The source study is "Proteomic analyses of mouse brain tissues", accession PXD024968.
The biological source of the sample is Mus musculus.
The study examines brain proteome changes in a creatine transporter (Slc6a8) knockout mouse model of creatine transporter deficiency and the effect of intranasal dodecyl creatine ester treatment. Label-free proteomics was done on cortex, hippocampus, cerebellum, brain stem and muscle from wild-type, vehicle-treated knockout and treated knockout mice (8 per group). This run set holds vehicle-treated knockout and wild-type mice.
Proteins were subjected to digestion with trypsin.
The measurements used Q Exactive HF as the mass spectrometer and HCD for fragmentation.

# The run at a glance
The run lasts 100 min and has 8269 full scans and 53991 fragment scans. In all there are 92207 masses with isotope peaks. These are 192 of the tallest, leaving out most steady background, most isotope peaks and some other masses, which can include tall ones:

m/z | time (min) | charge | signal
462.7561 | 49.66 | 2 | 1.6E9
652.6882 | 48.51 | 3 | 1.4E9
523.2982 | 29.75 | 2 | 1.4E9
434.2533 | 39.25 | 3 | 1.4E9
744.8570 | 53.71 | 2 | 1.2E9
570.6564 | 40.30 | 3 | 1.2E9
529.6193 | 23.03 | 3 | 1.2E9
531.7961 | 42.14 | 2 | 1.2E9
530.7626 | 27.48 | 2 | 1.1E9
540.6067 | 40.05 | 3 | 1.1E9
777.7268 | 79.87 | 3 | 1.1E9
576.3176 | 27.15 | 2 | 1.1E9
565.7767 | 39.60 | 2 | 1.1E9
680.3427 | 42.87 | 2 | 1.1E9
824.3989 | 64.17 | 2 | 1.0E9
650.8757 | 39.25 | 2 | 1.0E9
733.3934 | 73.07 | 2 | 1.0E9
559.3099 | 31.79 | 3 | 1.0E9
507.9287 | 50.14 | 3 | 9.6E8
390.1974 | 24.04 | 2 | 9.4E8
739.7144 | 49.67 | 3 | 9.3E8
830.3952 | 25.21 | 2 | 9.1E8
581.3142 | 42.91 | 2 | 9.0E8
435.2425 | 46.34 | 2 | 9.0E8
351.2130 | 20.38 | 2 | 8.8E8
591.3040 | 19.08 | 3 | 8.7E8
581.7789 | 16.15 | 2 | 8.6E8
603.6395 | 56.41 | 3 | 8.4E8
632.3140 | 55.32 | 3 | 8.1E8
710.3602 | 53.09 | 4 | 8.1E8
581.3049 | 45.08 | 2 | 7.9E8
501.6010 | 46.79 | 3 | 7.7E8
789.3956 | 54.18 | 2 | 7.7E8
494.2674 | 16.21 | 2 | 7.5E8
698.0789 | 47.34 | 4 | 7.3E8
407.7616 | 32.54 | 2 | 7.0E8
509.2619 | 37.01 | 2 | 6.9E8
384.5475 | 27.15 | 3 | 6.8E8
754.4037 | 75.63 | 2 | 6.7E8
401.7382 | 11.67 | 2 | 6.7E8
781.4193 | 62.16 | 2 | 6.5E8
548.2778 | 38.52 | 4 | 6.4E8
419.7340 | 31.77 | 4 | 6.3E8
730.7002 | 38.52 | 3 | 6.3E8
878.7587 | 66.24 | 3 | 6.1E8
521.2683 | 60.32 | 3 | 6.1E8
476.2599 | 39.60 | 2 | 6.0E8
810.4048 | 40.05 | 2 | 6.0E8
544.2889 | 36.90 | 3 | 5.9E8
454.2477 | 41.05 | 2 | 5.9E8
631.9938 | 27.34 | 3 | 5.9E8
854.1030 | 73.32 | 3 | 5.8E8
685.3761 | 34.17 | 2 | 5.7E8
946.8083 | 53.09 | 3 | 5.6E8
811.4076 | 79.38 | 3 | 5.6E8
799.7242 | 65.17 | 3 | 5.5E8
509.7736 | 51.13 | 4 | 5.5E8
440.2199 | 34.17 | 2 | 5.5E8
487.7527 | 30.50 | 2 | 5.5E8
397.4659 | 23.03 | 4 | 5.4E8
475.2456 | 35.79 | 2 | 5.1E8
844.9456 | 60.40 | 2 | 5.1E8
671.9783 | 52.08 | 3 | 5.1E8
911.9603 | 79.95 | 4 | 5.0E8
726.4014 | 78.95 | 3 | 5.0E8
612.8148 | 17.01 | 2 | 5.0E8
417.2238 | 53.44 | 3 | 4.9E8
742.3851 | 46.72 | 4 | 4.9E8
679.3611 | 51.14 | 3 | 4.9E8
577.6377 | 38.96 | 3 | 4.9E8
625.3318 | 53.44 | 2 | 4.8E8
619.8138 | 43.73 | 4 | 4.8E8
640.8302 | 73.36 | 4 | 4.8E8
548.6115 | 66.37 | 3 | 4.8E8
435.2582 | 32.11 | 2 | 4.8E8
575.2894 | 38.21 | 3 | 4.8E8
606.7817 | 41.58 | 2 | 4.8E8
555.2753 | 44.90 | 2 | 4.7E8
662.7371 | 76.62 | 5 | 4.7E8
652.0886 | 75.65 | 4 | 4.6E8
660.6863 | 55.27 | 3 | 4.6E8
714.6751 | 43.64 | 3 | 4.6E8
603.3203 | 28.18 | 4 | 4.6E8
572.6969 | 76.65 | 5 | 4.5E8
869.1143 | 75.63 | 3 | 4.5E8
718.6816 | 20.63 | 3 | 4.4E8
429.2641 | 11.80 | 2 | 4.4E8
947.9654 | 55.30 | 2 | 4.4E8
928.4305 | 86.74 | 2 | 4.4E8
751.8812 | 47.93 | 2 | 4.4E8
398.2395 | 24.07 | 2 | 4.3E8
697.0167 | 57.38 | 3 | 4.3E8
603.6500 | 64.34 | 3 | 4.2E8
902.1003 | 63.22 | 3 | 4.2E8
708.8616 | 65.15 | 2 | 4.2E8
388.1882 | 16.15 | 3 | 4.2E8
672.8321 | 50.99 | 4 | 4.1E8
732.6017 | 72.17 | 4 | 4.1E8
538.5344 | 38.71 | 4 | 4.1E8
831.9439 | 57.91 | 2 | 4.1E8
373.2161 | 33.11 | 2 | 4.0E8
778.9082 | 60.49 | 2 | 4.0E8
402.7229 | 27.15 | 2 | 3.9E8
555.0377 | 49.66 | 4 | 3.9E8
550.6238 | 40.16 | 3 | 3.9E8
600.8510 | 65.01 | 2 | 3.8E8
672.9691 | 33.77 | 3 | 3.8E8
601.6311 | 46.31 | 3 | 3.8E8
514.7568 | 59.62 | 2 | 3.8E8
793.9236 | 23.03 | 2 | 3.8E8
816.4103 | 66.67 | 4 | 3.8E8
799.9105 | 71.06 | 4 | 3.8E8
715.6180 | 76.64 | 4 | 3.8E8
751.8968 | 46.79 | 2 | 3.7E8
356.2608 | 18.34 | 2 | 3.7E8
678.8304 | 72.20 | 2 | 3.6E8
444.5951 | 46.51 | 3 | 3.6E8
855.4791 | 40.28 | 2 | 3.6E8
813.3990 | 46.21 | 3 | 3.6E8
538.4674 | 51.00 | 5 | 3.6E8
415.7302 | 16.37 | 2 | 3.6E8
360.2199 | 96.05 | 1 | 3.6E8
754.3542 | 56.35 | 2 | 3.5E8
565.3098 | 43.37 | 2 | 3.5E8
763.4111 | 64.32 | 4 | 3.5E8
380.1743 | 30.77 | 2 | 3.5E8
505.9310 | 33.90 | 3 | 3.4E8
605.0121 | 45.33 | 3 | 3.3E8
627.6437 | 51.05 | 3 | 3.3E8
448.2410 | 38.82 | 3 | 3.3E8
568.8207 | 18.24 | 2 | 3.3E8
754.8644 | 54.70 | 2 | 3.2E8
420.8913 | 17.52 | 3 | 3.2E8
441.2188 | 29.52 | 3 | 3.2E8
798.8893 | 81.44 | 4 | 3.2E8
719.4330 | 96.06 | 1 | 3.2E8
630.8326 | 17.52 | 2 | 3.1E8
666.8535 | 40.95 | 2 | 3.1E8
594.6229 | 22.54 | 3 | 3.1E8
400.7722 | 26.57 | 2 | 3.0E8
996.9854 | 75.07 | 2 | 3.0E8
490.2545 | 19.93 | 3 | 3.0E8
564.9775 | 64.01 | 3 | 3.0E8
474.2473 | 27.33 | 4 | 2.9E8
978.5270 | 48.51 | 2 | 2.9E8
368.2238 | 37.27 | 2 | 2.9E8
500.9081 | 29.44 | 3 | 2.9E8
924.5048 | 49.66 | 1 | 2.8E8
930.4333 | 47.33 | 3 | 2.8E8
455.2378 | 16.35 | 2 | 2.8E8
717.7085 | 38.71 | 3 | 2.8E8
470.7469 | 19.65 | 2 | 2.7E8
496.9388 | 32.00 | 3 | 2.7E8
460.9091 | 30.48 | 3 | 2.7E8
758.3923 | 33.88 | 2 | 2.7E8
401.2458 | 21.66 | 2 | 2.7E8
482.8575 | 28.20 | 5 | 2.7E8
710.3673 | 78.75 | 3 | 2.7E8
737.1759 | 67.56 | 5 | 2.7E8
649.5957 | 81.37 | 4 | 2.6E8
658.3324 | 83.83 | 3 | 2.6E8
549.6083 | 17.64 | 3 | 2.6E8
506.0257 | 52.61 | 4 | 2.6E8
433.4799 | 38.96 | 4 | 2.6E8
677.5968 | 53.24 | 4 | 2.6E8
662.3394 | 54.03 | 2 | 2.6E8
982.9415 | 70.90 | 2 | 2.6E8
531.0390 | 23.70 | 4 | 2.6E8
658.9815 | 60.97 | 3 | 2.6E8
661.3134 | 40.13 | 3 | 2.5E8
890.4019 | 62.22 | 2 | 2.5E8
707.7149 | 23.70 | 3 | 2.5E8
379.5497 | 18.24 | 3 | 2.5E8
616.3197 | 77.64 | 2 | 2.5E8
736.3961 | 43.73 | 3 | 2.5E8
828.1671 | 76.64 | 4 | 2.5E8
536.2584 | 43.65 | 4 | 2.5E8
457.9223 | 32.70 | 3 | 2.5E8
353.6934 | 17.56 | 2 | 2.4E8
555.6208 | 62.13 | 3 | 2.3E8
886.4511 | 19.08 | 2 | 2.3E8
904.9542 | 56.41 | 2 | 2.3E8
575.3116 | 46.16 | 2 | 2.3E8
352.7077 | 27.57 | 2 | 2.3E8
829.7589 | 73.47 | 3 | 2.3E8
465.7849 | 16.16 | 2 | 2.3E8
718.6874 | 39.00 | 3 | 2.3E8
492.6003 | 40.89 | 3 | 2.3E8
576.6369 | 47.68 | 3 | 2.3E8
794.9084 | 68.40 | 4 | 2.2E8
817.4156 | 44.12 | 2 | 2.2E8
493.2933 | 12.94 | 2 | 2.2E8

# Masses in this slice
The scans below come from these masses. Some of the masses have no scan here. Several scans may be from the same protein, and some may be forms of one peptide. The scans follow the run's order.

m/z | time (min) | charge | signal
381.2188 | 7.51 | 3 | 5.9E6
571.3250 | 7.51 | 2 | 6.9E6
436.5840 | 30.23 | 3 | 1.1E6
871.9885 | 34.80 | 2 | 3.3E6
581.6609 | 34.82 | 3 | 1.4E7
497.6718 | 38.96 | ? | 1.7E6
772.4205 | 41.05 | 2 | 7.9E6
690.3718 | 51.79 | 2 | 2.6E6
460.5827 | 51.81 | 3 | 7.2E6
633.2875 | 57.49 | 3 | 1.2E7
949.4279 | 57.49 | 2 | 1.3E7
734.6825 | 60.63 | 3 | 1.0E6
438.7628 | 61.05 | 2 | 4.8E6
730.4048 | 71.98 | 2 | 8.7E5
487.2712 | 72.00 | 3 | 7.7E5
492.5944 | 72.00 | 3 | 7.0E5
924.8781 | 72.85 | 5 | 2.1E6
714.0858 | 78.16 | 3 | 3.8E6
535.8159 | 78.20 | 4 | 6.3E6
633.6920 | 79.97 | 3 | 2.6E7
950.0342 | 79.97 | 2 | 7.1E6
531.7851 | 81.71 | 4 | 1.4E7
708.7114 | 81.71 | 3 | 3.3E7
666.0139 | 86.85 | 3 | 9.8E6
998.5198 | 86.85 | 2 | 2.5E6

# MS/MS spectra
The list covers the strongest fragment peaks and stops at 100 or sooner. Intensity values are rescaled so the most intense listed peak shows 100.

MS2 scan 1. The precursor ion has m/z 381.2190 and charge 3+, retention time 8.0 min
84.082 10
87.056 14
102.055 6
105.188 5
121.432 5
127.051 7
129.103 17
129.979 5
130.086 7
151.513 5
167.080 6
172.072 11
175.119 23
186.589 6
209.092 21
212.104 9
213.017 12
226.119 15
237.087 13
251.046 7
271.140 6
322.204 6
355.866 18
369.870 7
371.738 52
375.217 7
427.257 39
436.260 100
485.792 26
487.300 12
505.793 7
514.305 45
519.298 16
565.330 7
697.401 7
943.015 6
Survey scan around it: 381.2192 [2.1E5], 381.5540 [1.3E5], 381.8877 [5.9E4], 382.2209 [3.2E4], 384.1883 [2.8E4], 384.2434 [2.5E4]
Identified fragments: 175.12 (y1) | 487.30 (y4) | 322.20 (y5++) | 371.74 (y6++) | 436.26 (y7++) | 485.79 (y8++) | 514.31 (y9++) | 172.07 (b2) | 271.14 (b3) | 427.26 (y7-H2O++) | 505.79 (y9-NH3++) | 87.06 (a1) | 375.22 (precursor-H2O+++) | 84.08 (immonium K-NH3) | 102.06 (immonium E)
Best match: NGVEVRPSKR - 0.99
Protein: Myosin-binding protein C, fast-type (Mybpc2, Q5XKE0)

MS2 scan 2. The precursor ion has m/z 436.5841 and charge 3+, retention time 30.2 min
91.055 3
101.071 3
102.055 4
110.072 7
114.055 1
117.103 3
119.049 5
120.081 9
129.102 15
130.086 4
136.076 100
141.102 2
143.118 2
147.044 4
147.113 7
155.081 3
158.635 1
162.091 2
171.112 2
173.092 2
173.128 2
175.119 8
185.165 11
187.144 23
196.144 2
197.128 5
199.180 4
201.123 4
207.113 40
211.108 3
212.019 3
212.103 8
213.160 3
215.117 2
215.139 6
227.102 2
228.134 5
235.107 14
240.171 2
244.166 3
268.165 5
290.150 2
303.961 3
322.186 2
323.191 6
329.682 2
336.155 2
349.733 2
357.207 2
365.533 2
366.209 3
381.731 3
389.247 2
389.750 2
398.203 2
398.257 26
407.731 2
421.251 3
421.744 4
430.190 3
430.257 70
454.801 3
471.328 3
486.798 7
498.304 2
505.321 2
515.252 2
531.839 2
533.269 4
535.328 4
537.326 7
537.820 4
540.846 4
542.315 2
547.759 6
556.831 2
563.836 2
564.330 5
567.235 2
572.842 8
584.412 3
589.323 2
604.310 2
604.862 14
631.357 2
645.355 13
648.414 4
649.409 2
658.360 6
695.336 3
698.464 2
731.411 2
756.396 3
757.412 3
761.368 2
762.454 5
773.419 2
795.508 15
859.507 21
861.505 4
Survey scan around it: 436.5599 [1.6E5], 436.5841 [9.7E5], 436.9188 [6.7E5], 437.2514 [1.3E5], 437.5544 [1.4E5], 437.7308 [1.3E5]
Identified fragments: none made
Best match: none found

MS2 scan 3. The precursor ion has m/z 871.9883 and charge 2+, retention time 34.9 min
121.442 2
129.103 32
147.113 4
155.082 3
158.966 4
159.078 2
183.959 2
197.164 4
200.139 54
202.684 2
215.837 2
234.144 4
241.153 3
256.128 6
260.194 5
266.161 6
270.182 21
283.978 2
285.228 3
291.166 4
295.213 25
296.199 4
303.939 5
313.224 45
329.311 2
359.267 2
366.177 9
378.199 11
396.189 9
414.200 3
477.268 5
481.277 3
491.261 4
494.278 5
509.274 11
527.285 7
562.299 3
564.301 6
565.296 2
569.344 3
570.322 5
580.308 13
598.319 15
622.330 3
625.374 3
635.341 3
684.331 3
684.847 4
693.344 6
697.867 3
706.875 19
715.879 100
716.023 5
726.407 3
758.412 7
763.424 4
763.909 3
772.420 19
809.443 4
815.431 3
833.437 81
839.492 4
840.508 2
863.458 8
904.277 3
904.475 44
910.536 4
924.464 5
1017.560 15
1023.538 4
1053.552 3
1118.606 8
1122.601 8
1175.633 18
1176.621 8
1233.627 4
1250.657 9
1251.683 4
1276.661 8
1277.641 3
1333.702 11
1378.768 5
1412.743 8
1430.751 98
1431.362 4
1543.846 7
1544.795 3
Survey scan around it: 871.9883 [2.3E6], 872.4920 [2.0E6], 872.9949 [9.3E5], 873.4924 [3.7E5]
Identified fragments: 147.11 (y1) | 234.14 (y2) | 291.17 (y3) | 378.20 (y4) | 477.27 (y5) | 564.30 (y6) | 635.34 (y7) | 833.44 (y9) | 904.48 (y10) | 1017.56 (y11) | 1118.61 (y12) | 1175.63 (y13) | 1333.70 (y15) | 1430.75 (y16) | 715.88 (y16++) | 1543.85 (y17) | 772.42 (y17++) | 200.14 (b2) | 313.22 (b3) | 625.37 (b7) | 726.41 (b8) | 839.49 (b9) | 910.54 (b10) | 129.10 (y1-H2O) | 815.43 (y9-H2O) | 1412.74 (y16-H2O) | 706.88 (y16-H2O++) | 763.42 (y17-H2O++) | 763.91 (y17-NH3++) | 295.21 (b3-H2O) | 296.20 (b3-NH3) | 285.23 (a3) | 155.08 (internal PG) | 159.08 (internal GT) | 256.13 (internal PGT) | 414.20 (internal PGTGT) | 527.29 (internal PGTGTL)
Best match: AKIPGTGTLAPTASVSGSK - 0.99
Protein: Reticulon-2 (Rtn2, O70622)

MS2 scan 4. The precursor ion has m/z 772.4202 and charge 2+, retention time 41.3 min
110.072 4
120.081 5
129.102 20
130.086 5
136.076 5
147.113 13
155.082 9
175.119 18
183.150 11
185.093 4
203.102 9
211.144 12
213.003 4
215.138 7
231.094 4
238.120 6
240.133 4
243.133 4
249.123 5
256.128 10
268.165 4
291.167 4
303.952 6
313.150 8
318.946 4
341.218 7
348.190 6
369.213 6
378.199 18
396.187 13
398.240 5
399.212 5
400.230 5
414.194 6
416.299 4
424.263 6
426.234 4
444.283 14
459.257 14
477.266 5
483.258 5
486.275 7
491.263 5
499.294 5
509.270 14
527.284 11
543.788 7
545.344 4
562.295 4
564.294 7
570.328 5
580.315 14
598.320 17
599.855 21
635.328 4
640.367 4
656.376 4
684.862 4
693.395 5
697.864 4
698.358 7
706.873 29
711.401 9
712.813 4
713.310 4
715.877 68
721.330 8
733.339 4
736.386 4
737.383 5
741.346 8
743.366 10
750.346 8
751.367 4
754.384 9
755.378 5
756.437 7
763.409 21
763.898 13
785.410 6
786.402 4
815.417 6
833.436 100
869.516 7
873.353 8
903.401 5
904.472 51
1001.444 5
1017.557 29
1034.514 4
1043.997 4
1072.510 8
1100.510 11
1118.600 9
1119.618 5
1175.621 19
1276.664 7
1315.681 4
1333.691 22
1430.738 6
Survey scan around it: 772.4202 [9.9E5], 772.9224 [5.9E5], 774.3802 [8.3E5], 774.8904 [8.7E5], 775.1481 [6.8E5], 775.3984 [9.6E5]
Against scan 3, the neutral mass is about 199.14 Da lighter. Recurring here: scan 3's y9, y10, y11, y12, y13, y15, y16 and y16++. Shifted by that mass: scan 3's b7 to 426.23 (b5 here), b8 to 527.28 (b6 here), b9 to 640.37 (b7 here), b10 to 711.40 (b8 here).
Identified fragments: 147.11 (y1) | 291.17 (y3) | 378.20 (y4) | 477.27 (y5) | 564.29 (y6) | 635.33 (y7) | 736.39 (y8) | 833.44 (y9) | 904.47 (y10) | 1017.56 (y11) | 1118.60 (y12) | 1175.62 (y13) | 1276.66 (y14) | 1333.69 (y15) | 1430.74 (y16) | 715.88 (y16++) | 211.14 (b2) | 268.17 (b3) | 369.21 (b4) | 426.23 (b5) | 527.28 (b6) | 640.37 (b7) | 711.40 (b8) | 129.10 (y1-H2O) | 130.09 (y1-NH3) | 459.26 (y5-H2O) | 815.42 (y9-H2O) | 1315.68 (y15-H2O) | 706.87 (y16-H2O++) | 509.27 (b6-H2O) | 693.40 (b8-H2O) | 183.15 (a2) | 341.22 (a4) | 398.24 (a5) | 763.41 (precursor-H2O++) | 763.90 (precursor-NH3++) | 155.08 (internal PG) | 215.14 (internal TL) | 238.12 (internal PGT-H2O) | 256.13 (internal PGT) | 313.15 (internal PGTG)
Best match: IPGTGTLAPTASVSGSK - 0.99
Protein: Reticulon-2 (Rtn2, O70622)

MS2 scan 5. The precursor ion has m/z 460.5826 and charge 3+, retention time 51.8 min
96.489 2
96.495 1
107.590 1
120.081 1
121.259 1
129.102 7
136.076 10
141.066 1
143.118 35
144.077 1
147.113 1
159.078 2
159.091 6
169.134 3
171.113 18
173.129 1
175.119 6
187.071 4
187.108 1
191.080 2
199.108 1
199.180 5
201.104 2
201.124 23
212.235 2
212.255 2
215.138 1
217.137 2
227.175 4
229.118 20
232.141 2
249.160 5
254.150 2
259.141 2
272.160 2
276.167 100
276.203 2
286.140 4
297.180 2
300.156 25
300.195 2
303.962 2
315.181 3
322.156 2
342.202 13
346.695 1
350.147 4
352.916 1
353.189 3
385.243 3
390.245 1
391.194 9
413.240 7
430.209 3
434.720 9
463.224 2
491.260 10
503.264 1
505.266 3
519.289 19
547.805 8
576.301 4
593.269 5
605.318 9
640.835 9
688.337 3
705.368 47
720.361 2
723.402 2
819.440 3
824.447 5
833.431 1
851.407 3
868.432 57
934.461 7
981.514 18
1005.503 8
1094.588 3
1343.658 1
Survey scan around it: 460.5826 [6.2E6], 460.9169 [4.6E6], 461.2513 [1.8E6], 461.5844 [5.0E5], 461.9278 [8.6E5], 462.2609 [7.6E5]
Identified fragments: 175.12 (y1) | 276.17 (y2) | 391.19 (y3) | 519.29 (y4) | 705.37 (y5) | 353.19 (y5++) | 868.43 (y6) | 434.72 (y6++) | 981.51 (y7) | 491.26 (y7++) | 547.81 (y8++) | 605.32 (y9++) | 640.84 (y10++) | 171.11 (b2) | 286.14 (b3) | 259.14 (y2-NH3) | 688.34 (y5-NH3) | 851.41 (y6-NH3) | 143.12 (a2) | 159.08 (internal AD-CO) | 187.07 (internal AD) | 199.18 (internal LL-CO) | 201.12 (internal DL-CO) | 227.18 (internal LL) | 229.12 (internal DL) | 300.16 (internal ADL) | 315.18 (internal WK) | 322.16 (internal YW-CO) | 342.20 (internal DLL) | 350.15 (internal YW) | 413.24 (internal ADLL) | 430.21 (internal WKD) | 505.27 (internal DLLY) | 593.27 (internal YWKD) | 136.08 (immonium Y) | 159.09 (immonium W)
Best match: VADLLYWKDTR - 0.99
Protein: Reticulon-2 (Rtn2, O70622)

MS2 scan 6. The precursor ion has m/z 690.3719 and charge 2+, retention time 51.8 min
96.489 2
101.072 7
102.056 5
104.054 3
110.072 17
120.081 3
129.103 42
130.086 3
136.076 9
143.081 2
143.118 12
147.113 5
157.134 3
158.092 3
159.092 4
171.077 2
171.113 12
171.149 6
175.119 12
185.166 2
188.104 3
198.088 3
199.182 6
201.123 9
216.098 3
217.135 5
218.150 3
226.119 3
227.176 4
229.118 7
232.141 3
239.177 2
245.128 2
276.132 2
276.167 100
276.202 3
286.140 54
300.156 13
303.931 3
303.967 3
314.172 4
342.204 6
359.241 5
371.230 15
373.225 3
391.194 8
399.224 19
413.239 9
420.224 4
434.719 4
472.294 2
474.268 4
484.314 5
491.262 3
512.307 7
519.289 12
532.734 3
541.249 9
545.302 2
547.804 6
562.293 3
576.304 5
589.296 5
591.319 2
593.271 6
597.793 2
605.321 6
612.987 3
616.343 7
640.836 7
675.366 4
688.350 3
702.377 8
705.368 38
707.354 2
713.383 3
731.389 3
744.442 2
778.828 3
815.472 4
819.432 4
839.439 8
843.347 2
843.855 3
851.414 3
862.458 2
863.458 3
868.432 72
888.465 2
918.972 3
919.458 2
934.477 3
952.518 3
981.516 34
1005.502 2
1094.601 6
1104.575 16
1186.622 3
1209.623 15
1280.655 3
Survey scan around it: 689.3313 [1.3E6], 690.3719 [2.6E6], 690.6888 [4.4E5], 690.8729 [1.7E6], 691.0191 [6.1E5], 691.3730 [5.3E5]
The same neutral mass as scan 5, at another charge and at about the same time. Recurring here: that scan's y5, y6, y6++, y7, y7++, y8++, y9++ and y10++.
Identified fragments: 175.12 (y1) | 276.17 (y2) | 391.19 (y3) | 519.29 (y4) | 705.37 (y5) | 868.43 (y6) | 434.72 (y6++) | 981.52 (y7) | 491.26 (y7++) | 1094.60 (y8) | 547.80 (y8++) | 1209.62 (y9) | 605.32 (y9++) | 1280.66 (y10) | 640.84 (y10++) | 171.11 (b2) | 286.14 (b3) | 399.22 (b4) | 512.31 (b5) | 675.37 (b6) | 1104.58 (b9) | 158.09 (y1-NH3) | 851.41 (y6-NH3) | 143.12 (a2) | 371.23 (a4) | 484.31 (a5) | 199.18 (internal LL-CO) | 201.12 (internal DL-CO) | 227.18 (internal LL) | 229.12 (internal DL) | 300.16 (internal ADL) | 342.20 (internal DLL) | 413.24 (internal ADLL) | 593.27 (internal YWKD) | 136.08 (immonium Y) | 159.09 (immonium W)
Best match: VADLLYWKDTR - 0.99
Protein: Reticulon-2 (Rtn2, O70622)
Likely also present: NTQGMLKDTQLHLDDALR [z=3] - 216.10 (b2) | 359.24 (y3) | 474.27 (y4) | 589.30 (y5) | 702.38 (y6) | 839.44 (y7) | 952.52 (y8)

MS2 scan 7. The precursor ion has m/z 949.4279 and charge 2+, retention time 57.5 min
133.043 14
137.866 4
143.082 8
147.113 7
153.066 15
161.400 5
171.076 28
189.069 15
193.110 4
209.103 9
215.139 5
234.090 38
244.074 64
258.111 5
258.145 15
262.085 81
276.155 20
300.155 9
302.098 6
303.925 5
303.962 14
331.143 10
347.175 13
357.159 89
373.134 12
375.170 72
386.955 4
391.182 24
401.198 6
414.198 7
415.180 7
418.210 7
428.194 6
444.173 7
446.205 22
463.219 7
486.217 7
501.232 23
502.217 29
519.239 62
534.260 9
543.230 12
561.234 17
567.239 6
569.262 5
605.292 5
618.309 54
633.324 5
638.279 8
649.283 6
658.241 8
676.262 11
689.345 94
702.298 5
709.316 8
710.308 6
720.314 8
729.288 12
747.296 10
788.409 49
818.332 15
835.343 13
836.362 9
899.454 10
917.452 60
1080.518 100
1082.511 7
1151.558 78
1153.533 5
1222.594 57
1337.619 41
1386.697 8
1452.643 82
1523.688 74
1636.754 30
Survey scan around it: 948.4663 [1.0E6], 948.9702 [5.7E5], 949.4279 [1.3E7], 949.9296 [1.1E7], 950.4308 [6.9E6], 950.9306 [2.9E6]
Identified fragments: 147.11 (y1) | 276.16 (y2) | 391.18 (y3) | 519.24 (y4) | 618.31 (y5) | 689.35 (y6) | 788.41 (y7) | 917.45 (y8) | 1080.52 (y9) | 1151.56 (y10) | 1222.59 (y11) | 1337.62 (y12) | 1452.64 (y13) | 1523.69 (y14) | 1636.75 (y15) | 262.09 (b2) | 375.17 (b3) | 446.21 (b4) | 561.23 (b5) | 676.26 (b6) | 747.30 (b7) | 818.33 (b8) | 258.15 (y2-H2O) | 501.23 (y4-H2O) | 502.22 (y4-NH3) | 899.45 (y8-H2O) | 244.07 (b2-H2O) | 357.16 (b3-H2O) | 428.19 (b4-H2O) | 729.29 (b7-H2O) | 133.04 (a1) | 234.09 (a2) | 347.18 (a3) | 418.21 (a4) | 143.08 (internal AA) | 215.14 (internal TL) | 300.16 (internal LAD) | 302.10 (internal ADD) | 373.13 (internal QDE) | 414.20 (internal AVQD) | 415.18 (internal LADD) | 463.22 (internal AYEV)
Best match: C(+57.02)TLADDAAYEVAVQDEK - 0.99
Protein: Myosin-binding protein C, fast-type (Mybpc2, Q5XKE0)

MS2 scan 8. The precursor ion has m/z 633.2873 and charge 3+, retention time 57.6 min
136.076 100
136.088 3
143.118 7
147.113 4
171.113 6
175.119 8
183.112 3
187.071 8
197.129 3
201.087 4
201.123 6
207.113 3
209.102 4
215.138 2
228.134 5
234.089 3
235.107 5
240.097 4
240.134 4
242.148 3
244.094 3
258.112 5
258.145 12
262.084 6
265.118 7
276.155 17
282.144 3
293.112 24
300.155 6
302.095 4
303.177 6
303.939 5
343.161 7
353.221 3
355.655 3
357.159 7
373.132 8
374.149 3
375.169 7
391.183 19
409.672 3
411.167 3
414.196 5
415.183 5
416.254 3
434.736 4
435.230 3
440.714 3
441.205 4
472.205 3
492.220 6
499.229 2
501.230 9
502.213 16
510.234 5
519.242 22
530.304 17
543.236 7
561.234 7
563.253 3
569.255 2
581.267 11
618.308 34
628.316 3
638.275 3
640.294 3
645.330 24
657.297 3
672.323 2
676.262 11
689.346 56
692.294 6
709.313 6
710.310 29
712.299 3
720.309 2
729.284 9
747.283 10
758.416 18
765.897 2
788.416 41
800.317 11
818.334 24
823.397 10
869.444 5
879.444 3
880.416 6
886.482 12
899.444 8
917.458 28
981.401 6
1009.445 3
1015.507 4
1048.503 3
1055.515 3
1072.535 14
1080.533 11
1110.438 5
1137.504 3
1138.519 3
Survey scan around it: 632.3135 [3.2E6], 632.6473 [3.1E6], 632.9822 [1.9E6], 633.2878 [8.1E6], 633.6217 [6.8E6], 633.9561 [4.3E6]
The same neutral mass as scan 7, at another charge and at about the same time. The peaks in common include scan 7's y1, y2, y3, y4, y5, y6, y7 and y8.
Identified fragments: 147.11 (y1) | 276.16 (y2) | 391.18 (y3) | 519.24 (y4) | 618.31 (y5) | 689.35 (y6) | 788.42 (y7) | 917.46 (y8) | 262.08 (b2) | 375.17 (b3) | 561.23 (b5) | 676.26 (b6) | 818.33 (b8) | 981.40 (b9) | 1110.44 (b10) | 258.15 (y2-H2O) | 501.23 (y4-H2O) | 502.21 (y4-NH3) | 672.32 (y6-NH3) | 899.44 (y8-H2O) | 357.16 (b3-H2O) | 729.28 (b7-H2O) | 800.32 (b8-H2O) | 234.09 (a2) | 143.12 (internal VA-CO) | 171.11 (internal VA) | 187.07 (internal AD) | 197.13 (internal TL-H2O) | 207.11 (internal AY-CO) | 215.14 (internal TL) | 228.13 (internal VQ) | 235.11 (internal AY) | 244.09 (internal QD) | 265.12 (internal YE-CO) | 293.11 (internal YE) | 300.16 (internal LAD) | 302.10 (internal ADD) | 343.16 (internal VQD) | 414.20 (internal AVQD) | 415.18 (internal LADD) | 472.21 (internal VQDE) | 136.08 (immonium Y)
Best match: C(+57.02)TLADDAAYEVAVQDEK - 0.99
Protein: Myosin-binding protein C, fast-type (Mybpc2, Q5XKE0)
Likely also present: HADSVAELGEQIDNLQR [z=3] - 175.12 (y1) | 209.10 (b2) | 303.18 (y2) | 510.23 (b5) | 530.30 (y4) | 581.27 (b6) | 645.33 (y5) | 710.31 (b7) | 758.42 (y6) | 823.40 (b8) | 880.42 (b9) | 1072.54 (y9)

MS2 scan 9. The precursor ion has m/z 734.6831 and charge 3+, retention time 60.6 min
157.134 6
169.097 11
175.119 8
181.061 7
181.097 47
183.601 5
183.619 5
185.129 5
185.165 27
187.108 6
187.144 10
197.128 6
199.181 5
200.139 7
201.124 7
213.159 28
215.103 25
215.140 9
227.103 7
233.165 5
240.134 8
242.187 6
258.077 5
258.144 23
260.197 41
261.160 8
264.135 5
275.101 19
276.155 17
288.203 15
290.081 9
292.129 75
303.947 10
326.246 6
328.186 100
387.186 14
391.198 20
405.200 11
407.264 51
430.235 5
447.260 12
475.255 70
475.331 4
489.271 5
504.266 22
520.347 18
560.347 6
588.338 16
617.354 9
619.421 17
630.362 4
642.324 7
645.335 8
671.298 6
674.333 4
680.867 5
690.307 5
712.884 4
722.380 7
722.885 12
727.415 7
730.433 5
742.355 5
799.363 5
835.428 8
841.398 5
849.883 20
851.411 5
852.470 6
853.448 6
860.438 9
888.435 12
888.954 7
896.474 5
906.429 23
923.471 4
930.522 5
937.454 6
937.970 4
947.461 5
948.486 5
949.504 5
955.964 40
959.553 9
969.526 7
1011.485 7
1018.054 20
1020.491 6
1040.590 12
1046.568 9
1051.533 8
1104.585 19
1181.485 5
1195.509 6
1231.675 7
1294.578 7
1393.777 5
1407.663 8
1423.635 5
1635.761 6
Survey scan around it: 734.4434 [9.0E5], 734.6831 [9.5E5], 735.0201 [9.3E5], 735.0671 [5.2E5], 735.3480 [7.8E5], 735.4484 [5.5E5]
Identified fragments: 276.16 (y2) | 405.20 (y3) | 504.27 (y4) | 617.35 (y5) | 730.43 (y6) | 430.24 (y7++) | 930.52 (y8) | 799.36 (y14++) | 849.88 (y15++) | 906.43 (y16++) | 955.96 (y17++) | 292.13 (b2) | 391.20 (b3) | 258.14 (y2-H2O) | 387.19 (y3-H2O) | 947.46 (y17-NH3++) | 1011.49 (y18-NH3++) | 275.10 (b2-NH3) | 264.14 (a2) | 326.25 (internal LIV)
Best match: YQVITNGGQC(+57.02)EAELIVEEK with a sodium ion in place of a proton (+21.982 Da); the site is not settled - 0.90
Protein: Myosin-binding protein C, fast-type (Mybpc2, Q5XKE0)

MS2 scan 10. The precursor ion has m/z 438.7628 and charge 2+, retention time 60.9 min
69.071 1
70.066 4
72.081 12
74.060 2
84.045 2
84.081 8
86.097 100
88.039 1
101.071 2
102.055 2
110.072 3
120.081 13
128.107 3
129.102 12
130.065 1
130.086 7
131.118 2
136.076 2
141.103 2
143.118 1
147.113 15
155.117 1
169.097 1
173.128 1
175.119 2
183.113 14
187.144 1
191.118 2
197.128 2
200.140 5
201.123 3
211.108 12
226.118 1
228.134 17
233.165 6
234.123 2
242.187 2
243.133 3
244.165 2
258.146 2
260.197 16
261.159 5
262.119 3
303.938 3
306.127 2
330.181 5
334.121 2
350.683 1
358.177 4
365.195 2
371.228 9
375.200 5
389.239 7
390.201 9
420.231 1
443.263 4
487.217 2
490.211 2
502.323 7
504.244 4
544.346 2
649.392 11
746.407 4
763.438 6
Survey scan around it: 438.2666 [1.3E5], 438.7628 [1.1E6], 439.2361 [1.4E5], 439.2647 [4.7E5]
Identified fragments: 147.11 (y1) | 260.20 (y2) | 389.24 (y3) | 502.32 (y4) | 649.39 (y5) | 763.44 (y6) | 228.13 (b2) | 375.20 (b3) | 129.10 (y1-H2O) | 130.09 (y1-NH3) | 242.19 (y2-H2O) | 371.23 (y3-H2O) | 746.41 (y6-NH3) | 211.11 (b2-NH3) | 358.18 (b3-NH3) | 200.14 (a2) | 233.17 (internal FL-CO) | 234.12 (internal NF-CO) | 243.13 (internal LE) | 261.16 (internal FL) | 262.12 (internal NF) | 390.20 (internal FLE) | 504.24 (internal NFLE) | 84.05 (immonium E-H2O) | 84.08 (immonium K-NH3) | 86.10 (immonium L/I) | 102.06 (immonium E) | 120.08 (immonium F)
Best match: LNFLEIK - 0.99
Protein: Myosin-binding protein C, fast-type (Mybpc2, Q5XKE0)

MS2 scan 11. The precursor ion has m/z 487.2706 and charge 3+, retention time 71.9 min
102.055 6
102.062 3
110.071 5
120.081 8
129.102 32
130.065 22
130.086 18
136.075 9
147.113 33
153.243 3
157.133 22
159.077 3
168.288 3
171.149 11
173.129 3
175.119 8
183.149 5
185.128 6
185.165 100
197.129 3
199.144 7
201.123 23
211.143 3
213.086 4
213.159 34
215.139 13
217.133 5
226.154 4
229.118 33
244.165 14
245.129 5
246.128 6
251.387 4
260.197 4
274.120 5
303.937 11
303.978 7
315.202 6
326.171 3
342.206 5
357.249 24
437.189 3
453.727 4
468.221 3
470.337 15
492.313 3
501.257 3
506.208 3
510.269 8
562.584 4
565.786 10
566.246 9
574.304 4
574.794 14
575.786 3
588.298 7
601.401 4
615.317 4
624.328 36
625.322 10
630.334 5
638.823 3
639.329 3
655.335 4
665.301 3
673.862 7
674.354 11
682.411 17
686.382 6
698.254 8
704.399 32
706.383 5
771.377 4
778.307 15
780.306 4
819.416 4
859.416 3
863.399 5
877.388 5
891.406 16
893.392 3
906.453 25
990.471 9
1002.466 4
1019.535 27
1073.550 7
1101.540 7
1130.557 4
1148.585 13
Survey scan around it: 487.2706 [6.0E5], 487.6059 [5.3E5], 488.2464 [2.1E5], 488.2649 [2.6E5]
Identified fragments: 147.11 (y1) | 260.20 (y2) | 357.25 (y3) | 470.34 (y4) | 704.40 (y6) | 819.42 (y7) | 906.45 (y8) | 453.73 (y8++) | 1019.54 (y9) | 510.27 (y9++) | 1148.59 (y10) | 574.79 (y10++) | 624.33 (y11++) | 673.86 (y12++) | 213.16 (b2) | 990.47 (b9) | 129.10 (y1-H2O) | 130.09 (y1-NH3) | 686.38 (y6-H2O) | 1130.56 (y10-H2O) | 565.79 (y10-H2O++) | 615.32 (y11-H2O++) | 185.17 (a2) | 171.15 (internal VV-CO) | 173.13 (internal IS-CO) | 183.15 (internal LP-CO) | 199.14 (internal VV) | 201.12 (internal IS) | 211.14 (internal LP) | 213.09 (internal DP) | 229.12 (internal VE) | 102.06 (immonium E)
Best match: LVVEISDPDLPLK, carrying a sodium ion in place of a proton (+21.982 Da) at an undetermined site - 0.90
Protein: Myosin-binding protein C, fast-type (Mybpc2, Q5XKE0)

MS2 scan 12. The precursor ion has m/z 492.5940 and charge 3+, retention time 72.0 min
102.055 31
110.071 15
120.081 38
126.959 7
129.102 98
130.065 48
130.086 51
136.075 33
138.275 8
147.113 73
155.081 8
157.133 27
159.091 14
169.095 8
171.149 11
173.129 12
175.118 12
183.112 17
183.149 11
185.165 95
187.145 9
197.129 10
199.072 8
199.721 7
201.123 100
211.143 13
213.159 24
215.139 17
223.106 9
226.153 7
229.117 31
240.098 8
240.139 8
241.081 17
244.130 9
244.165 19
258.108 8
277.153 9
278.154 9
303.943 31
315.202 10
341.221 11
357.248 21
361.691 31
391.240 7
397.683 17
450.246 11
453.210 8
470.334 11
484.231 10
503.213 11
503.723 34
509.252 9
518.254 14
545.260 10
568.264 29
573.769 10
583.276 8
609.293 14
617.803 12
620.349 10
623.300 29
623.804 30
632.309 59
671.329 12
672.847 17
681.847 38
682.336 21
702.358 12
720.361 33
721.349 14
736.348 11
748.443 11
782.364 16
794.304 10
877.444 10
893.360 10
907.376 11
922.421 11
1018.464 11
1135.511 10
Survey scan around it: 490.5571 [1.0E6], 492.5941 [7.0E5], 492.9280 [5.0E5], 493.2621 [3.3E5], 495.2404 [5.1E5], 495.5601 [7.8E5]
Relative to scan 11, the neutral mass is about 15.97 Da heavier. Recurring here: scan 11's b2, y1, y3 and y4. Moved by the same mass, divided by the ion's charge: that scan's y6 to 720.36, y8 to 922.42, y9++ to 518.25, y11++ to 632.31, y12++ to 681.85.
Identified fragments: 147.11 (y1) | 357.25 (y3) | 470.33 (y4) | 623.30 (y5) | 720.36 (y6) | 922.42 (y8) | 518.25 (y9++) | 632.31 (y11++) | 681.85 (y12++) | 213.16 (b2) | 129.10 (y1-H2O) | 130.09 (y1-NH3) | 702.36 (y6-H2O) | 1018.46 (y9-NH3) | 509.25 (y9-H2O++) | 573.77 (y10-H2O++) | 623.80 (y11-NH3++) | 672.85 (y12-H2O++) | 185.17 (a2) | 102.06 (immonium E)
Best match: LVVEISDPDLPLK with a calcium ion in place of two protons (+37.947 Da) (unlocalised) - 0.90
Protein: Myosin-binding protein C, fast-type (Mybpc2, Q5XKE0)

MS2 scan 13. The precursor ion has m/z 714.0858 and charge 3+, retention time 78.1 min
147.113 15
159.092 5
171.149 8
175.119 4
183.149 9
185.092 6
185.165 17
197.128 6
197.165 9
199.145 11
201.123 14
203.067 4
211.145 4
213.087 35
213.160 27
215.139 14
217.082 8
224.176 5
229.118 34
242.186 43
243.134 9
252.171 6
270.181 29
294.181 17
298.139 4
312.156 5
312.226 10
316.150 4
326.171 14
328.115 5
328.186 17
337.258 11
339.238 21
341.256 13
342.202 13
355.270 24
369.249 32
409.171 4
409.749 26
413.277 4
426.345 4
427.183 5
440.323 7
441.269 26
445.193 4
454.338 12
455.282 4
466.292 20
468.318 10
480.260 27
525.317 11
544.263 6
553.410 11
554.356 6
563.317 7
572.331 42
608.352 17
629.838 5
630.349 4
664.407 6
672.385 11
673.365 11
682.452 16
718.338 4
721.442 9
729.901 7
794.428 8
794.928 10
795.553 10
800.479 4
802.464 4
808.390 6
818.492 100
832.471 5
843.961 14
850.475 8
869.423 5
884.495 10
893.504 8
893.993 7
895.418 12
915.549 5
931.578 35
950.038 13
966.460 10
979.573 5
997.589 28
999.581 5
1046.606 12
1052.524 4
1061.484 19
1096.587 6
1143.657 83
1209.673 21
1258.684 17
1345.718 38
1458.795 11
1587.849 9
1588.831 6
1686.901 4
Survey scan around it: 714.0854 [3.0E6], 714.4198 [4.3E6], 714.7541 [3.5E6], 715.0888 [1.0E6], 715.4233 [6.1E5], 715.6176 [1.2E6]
Identified fragments: 147.11 (y1) | 294.18 (y2) | 480.26 (y3) | 608.35 (y4) | 721.44 (y5) | 818.49 (y6) | 409.75 (y6++) | 931.58 (y7) | 466.29 (y7++) | 1046.61 (y8) | 1143.66 (y9) | 572.33 (y9++) | 1258.68 (y10) | 629.84 (y10++) | 1345.72 (y11) | 673.37 (y11++) | 1458.80 (y12) | 729.90 (y12++) | 1587.85 (y13) | 794.43 (y13++) | 1686.90 (y14) | 843.96 (y14++) | 893.50 (y15++) | 950.04 (y16++) | 242.19 (b2) | 355.27 (b3) | 454.34 (b4) | 553.41 (b5) | 682.45 (b6) | 997.59 (b9) | 1209.67 (b11) | 884.50 (y15-H2O++) | 224.18 (b2-H2O) | 337.26 (b3-H2O) | 979.57 (b9-H2O) | 426.35 (a4) | 171.15 (internal VV-CO) | 183.15 (internal LP-CO) | 185.09 (internal DP-CO) | 185.17 (internal LV-CO) | 199.15 (internal VV) | 201.12 (internal IS) | 203.07 (internal SD) | 211.15 (internal LP) | 213.09 (internal DP) | 213.16 (internal LV) | 215.14 (internal EI-CO) | 229.12 (internal VE) | 243.13 (internal EI) | 298.14 (internal ISD-H2O) | 312.23 (internal LVV) | 316.15 (internal ISD) | 326.17 (internal PDL) | 328.12 (internal DPD) | 328.19 (internal VVE) | 339.24 (internal PLK) | 341.26 (internal KLV) | 342.20 (internal VEI) | 440.32 (internal KLVV) | 441.27 (internal LVVE) | 445.19 (internal EISD) | 525.32 (internal PLKW) | 664.41 (internal PDLPLK) | 672.39 (internal PLKWF) | 159.09 (immonium W) | 794.93 (y13++ iso1)
Best match: IKLVVEISDPDLPLKWFK - 0.99
Protein: Myosin-binding protein C, fast-type (Mybpc2, Q5XKE0)

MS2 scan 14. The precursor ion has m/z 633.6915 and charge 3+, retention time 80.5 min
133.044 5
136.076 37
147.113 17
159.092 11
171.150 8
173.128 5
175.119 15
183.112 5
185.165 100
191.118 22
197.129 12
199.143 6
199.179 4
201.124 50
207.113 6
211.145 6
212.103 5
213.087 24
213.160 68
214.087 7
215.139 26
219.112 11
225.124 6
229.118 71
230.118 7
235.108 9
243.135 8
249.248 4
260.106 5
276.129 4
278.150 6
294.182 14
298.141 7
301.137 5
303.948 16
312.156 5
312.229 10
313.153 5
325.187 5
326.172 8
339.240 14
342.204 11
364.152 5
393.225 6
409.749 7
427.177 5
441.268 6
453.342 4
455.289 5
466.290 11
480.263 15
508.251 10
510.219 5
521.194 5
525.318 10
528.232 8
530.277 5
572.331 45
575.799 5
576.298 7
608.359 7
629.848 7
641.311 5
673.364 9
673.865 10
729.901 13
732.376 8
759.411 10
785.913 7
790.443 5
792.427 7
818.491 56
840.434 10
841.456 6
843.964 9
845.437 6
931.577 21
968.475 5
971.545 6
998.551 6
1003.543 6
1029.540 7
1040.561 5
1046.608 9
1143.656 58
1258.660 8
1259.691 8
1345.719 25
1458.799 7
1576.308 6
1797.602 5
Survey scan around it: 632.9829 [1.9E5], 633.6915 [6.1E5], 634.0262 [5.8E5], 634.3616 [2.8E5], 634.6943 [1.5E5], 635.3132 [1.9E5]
Relative to scan 13, this peptide measures about 241.18 Da lighter. Shared peaks include that scan's y9++, y10, y10++, y11, y11++, y12, y12++ and y14++. Moved by the same mass: scan 13's b4 to 213.16 (b2 here), b5 to 312.23 (b3 here), b6 to 441.27 (b4 here), b11 to 968.48 (b9 here).
Identified fragments: 147.11 (y1) | 294.18 (y2) | 480.26 (y3) | 608.36 (y4) | 818.49 (y6) | 409.75 (y6++) | 931.58 (y7) | 466.29 (y7++) | 1046.61 (y8) | 1143.66 (y9) | 572.33 (y9++) | 1258.66 (y10) | 629.85 (y10++) | 1345.72 (y11) | 673.36 (y11++) | 1458.80 (y12) | 729.90 (y12++) | 843.96 (y14++) | 213.16 (b2) | 312.23 (b3) | 441.27 (b4) | 968.48 (b9) | 785.91 (y13-NH3++) | 185.17 (a2) | 171.15 (internal VV-CO) | 173.13 (internal IS-CO) | 183.11 (internal IS-H2O) | 199.14 (internal VV) | 201.12 (internal IS) | 211.15 (internal LP) | 213.09 (internal DP) | 215.14 (internal EI-CO) | 225.12 (internal EI-H2O) | 229.12 (internal VE) | 243.14 (internal EI) | 326.17 (internal PDL) | 339.24 (internal PLK) | 342.20 (internal VEI) | 525.32 (internal PLKW) | 159.09 (immonium W) | 673.87 (y11++ iso1)
Best match: LVVEISDPDLPLKWFK - 0.99
Protein: Myosin-binding protein C, fast-type (Mybpc2, Q5XKE0)

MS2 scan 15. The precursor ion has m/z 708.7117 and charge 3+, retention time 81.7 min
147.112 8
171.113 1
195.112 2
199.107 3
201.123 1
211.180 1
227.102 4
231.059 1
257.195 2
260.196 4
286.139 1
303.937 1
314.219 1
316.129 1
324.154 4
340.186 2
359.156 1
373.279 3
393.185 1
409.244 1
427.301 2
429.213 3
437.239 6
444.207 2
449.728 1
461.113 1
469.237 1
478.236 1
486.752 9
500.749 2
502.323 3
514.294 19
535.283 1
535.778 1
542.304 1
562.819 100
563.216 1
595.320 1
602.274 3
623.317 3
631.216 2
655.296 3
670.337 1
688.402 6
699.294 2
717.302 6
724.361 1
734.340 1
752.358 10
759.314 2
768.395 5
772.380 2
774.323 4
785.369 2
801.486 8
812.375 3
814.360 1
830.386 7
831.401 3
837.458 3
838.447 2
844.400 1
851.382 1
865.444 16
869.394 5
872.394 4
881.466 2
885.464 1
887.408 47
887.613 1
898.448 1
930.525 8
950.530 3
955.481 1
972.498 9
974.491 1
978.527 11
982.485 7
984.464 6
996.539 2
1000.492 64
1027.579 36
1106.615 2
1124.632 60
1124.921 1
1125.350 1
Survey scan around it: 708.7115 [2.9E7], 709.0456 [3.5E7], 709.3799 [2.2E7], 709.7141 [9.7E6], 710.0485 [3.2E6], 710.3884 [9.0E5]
Identified fragments: 147.11 (y1) | 260.20 (y2) | 373.28 (y3) | 502.32 (y4) | 688.40 (y5) | 801.49 (y6) | 930.53 (y7) | 1027.58 (y8) | 514.29 (y8++) | 1124.63 (y9) | 562.82 (y9++) | 623.32 (y16+++) | 257.20 (b2) | 602.27 (b5) | 717.30 (b6) | 359.16 (b6++) | 830.39 (b7) | 887.41 (b8) | 444.21 (b8++) | 1000.49 (b9) | 500.75 (b9++) | 1106.62 (y9-H2O) | 469.24 (b4-H2O) | 699.29 (b6-H2O) | 812.38 (b7-H2O) | 869.39 (b8-H2O) | 982.49 (b9-H2O) | 972.50 (a9) | 171.11 (internal LG) | 195.11 (internal PP) | 199.11 (internal PE-CO) | 227.10 (internal PE) | 231.06 (internal DD) | 286.14 (internal DLG) | 316.13 (internal WE) | 324.15 (internal PPE) | 340.19 (internal PEI) | 429.21 (internal EIW) | 437.24 (internal IPPE) | 461.11 (internal DDDD) | 752.36 (internal PPEIWE) | 768.40 (internal PEIWEL)
Best match: KKDDDDLGIPPEIWELLK - 0.99
Protein: Myosin-binding protein C, fast-type (Mybpc2, Q5XKE0)

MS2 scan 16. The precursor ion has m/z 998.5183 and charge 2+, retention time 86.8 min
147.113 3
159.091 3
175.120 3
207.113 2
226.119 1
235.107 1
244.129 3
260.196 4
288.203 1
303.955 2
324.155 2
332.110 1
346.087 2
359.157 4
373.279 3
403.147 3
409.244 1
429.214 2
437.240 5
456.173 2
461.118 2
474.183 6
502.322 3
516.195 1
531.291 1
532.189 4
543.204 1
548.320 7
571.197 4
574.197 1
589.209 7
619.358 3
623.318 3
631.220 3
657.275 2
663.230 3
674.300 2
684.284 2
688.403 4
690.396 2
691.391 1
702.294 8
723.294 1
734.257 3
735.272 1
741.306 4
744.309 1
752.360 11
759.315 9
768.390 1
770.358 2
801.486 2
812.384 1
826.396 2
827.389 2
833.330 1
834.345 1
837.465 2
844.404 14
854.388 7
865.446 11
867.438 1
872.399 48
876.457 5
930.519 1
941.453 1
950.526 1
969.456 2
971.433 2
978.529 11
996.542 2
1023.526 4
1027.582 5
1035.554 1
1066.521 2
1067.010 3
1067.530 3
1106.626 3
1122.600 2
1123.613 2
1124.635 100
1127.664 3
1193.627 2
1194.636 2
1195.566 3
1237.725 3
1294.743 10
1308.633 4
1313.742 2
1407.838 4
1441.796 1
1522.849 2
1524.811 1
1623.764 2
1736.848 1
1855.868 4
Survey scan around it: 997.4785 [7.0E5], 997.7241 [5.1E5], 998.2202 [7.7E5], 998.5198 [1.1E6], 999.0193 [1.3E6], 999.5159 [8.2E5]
Relative to scan 15, the neutral mass is about 128.09 Da lighter. The peaks in common include scan 15's y2, y3, y4, y5, y6, y7, y8 and y9. Moved by the same mass: scan 15's b5 to 474.18 (b4 here), b6 to 589.21 (b5 here), b7 to 702.29 (b6 here), b8 to 759.32 (b7 here), b9 to 872.40 (b8 here).
Identified fragments: 147.11 (y1) | 260.20 (y2) | 373.28 (y3) | 502.32 (y4) | 688.40 (y5) | 801.49 (y6) | 930.52 (y7) | 1027.58 (y8) | 1124.64 (y9) | 1237.73 (y10) | 619.36 (y10++) | 1294.74 (y11) | 1407.84 (y12) | 1522.85 (y13) | 244.13 (b2) | 359.16 (b3) | 474.18 (b4) | 589.21 (b5) | 702.29 (b6) | 759.32 (b7) | 872.40 (b8) | 969.46 (b9) | 1308.63 (b12) | 1623.76 (b14) | 812.38 (b14++) | 1736.85 (b15) | 1106.63 (y9-H2O) | 226.12 (b2-H2O) | 456.17 (b4-H2O) | 571.20 (b5-H2O) | 684.28 (b6-H2O) | 741.31 (b7-H2O) | 854.39 (b8-H2O) | 674.30 (a6) | 844.40 (a8) | 941.45 (a9) | 324.16 (internal PPE) | 346.09 (internal DDD) | 429.21 (internal EIW) | 437.24 (internal IPPE) | 461.12 (internal DDDD) | 623.32 (internal PPEIW) | 752.36 (internal PPEIWE) | 768.39 (internal PEIWEL) | 159.09 (immonium W)
Best match: KDDDDLGIPPEIWELLK - 0.99
Protein: Myosin-binding protein C, fast-type (Mybpc2, Q5XKE0)

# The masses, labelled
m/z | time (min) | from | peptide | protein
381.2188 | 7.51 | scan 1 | NGVEVRPSKR | Mybpc2
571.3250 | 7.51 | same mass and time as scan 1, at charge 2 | NGVEVRPSKR | Mybpc2
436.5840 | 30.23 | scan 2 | unknown | -
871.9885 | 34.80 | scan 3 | AKIPGTGTLAPTASVSGSK | Rtn2
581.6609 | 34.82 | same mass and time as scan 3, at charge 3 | AKIPGTGTLAPTASVSGSK | Rtn2
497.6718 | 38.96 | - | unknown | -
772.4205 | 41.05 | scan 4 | IPGTGTLAPTASVSGSK | Rtn2
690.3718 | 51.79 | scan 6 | VADLLYWKDTR | Rtn2
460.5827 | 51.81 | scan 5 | VADLLYWKDTR | Rtn2
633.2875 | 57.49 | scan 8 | C(+57.02)TLADDAAYEVAVQDEK | Mybpc2
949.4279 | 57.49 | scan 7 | C(+57.02)TLADDAAYEVAVQDEK | Mybpc2
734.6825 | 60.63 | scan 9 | YQVITNGGQC(+57.02)EAELIVEEK plus a sodium ion in place of a proton (+21.982 Da), site not determined | Mybpc2
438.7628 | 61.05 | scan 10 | LNFLEIK | Mybpc2
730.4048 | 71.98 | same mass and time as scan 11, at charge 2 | LVVEISDPDLPLK with a sodium ion in place of a proton (+21.982 Da); the site is not settled | Mybpc2
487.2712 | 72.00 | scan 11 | LVVEISDPDLPLK with a sodium ion in place of a proton (+21.982 Da) (unlocalised) | Mybpc2
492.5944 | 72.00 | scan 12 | LVVEISDPDLPLK + a calcium ion in place of two protons (+37.947 Da) (site open) | Mybpc2
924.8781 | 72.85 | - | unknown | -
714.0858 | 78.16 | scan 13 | IKLVVEISDPDLPLKWFK | Mybpc2
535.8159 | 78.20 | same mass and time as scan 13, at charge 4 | IKLVVEISDPDLPLKWFK | Mybpc2
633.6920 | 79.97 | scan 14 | LVVEISDPDLPLKWFK | Mybpc2
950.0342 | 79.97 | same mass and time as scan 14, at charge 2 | LVVEISDPDLPLKWFK | Mybpc2
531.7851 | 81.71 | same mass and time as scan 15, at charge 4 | KKDDDDLGIPPEIWELLK | Mybpc2
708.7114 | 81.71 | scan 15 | KKDDDDLGIPPEIWELLK | Mybpc2
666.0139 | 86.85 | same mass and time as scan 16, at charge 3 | KDDDDLGIPPEIWELLK | Mybpc2
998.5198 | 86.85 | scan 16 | KDDDDLGIPPEIWELLK | Mybpc2

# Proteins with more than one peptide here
- Scans 1, 7, 8, 9, 10, 11, 12, 13, 14, 15 and 16: 9 peptides of Myosin-binding protein C, fast-type (Mybpc2, Q5XKE0). These scans cover residues 197-214, 269-286, 313-329, 414-432, 469-478 and 518-524 of its 1136 residues.
- Scans 3, 4, 5 and 6: 3 peptides of Reticulon-2 (Rtn2, O70622). These scans cover residues 272-282 and 449-467 of its 471 residues.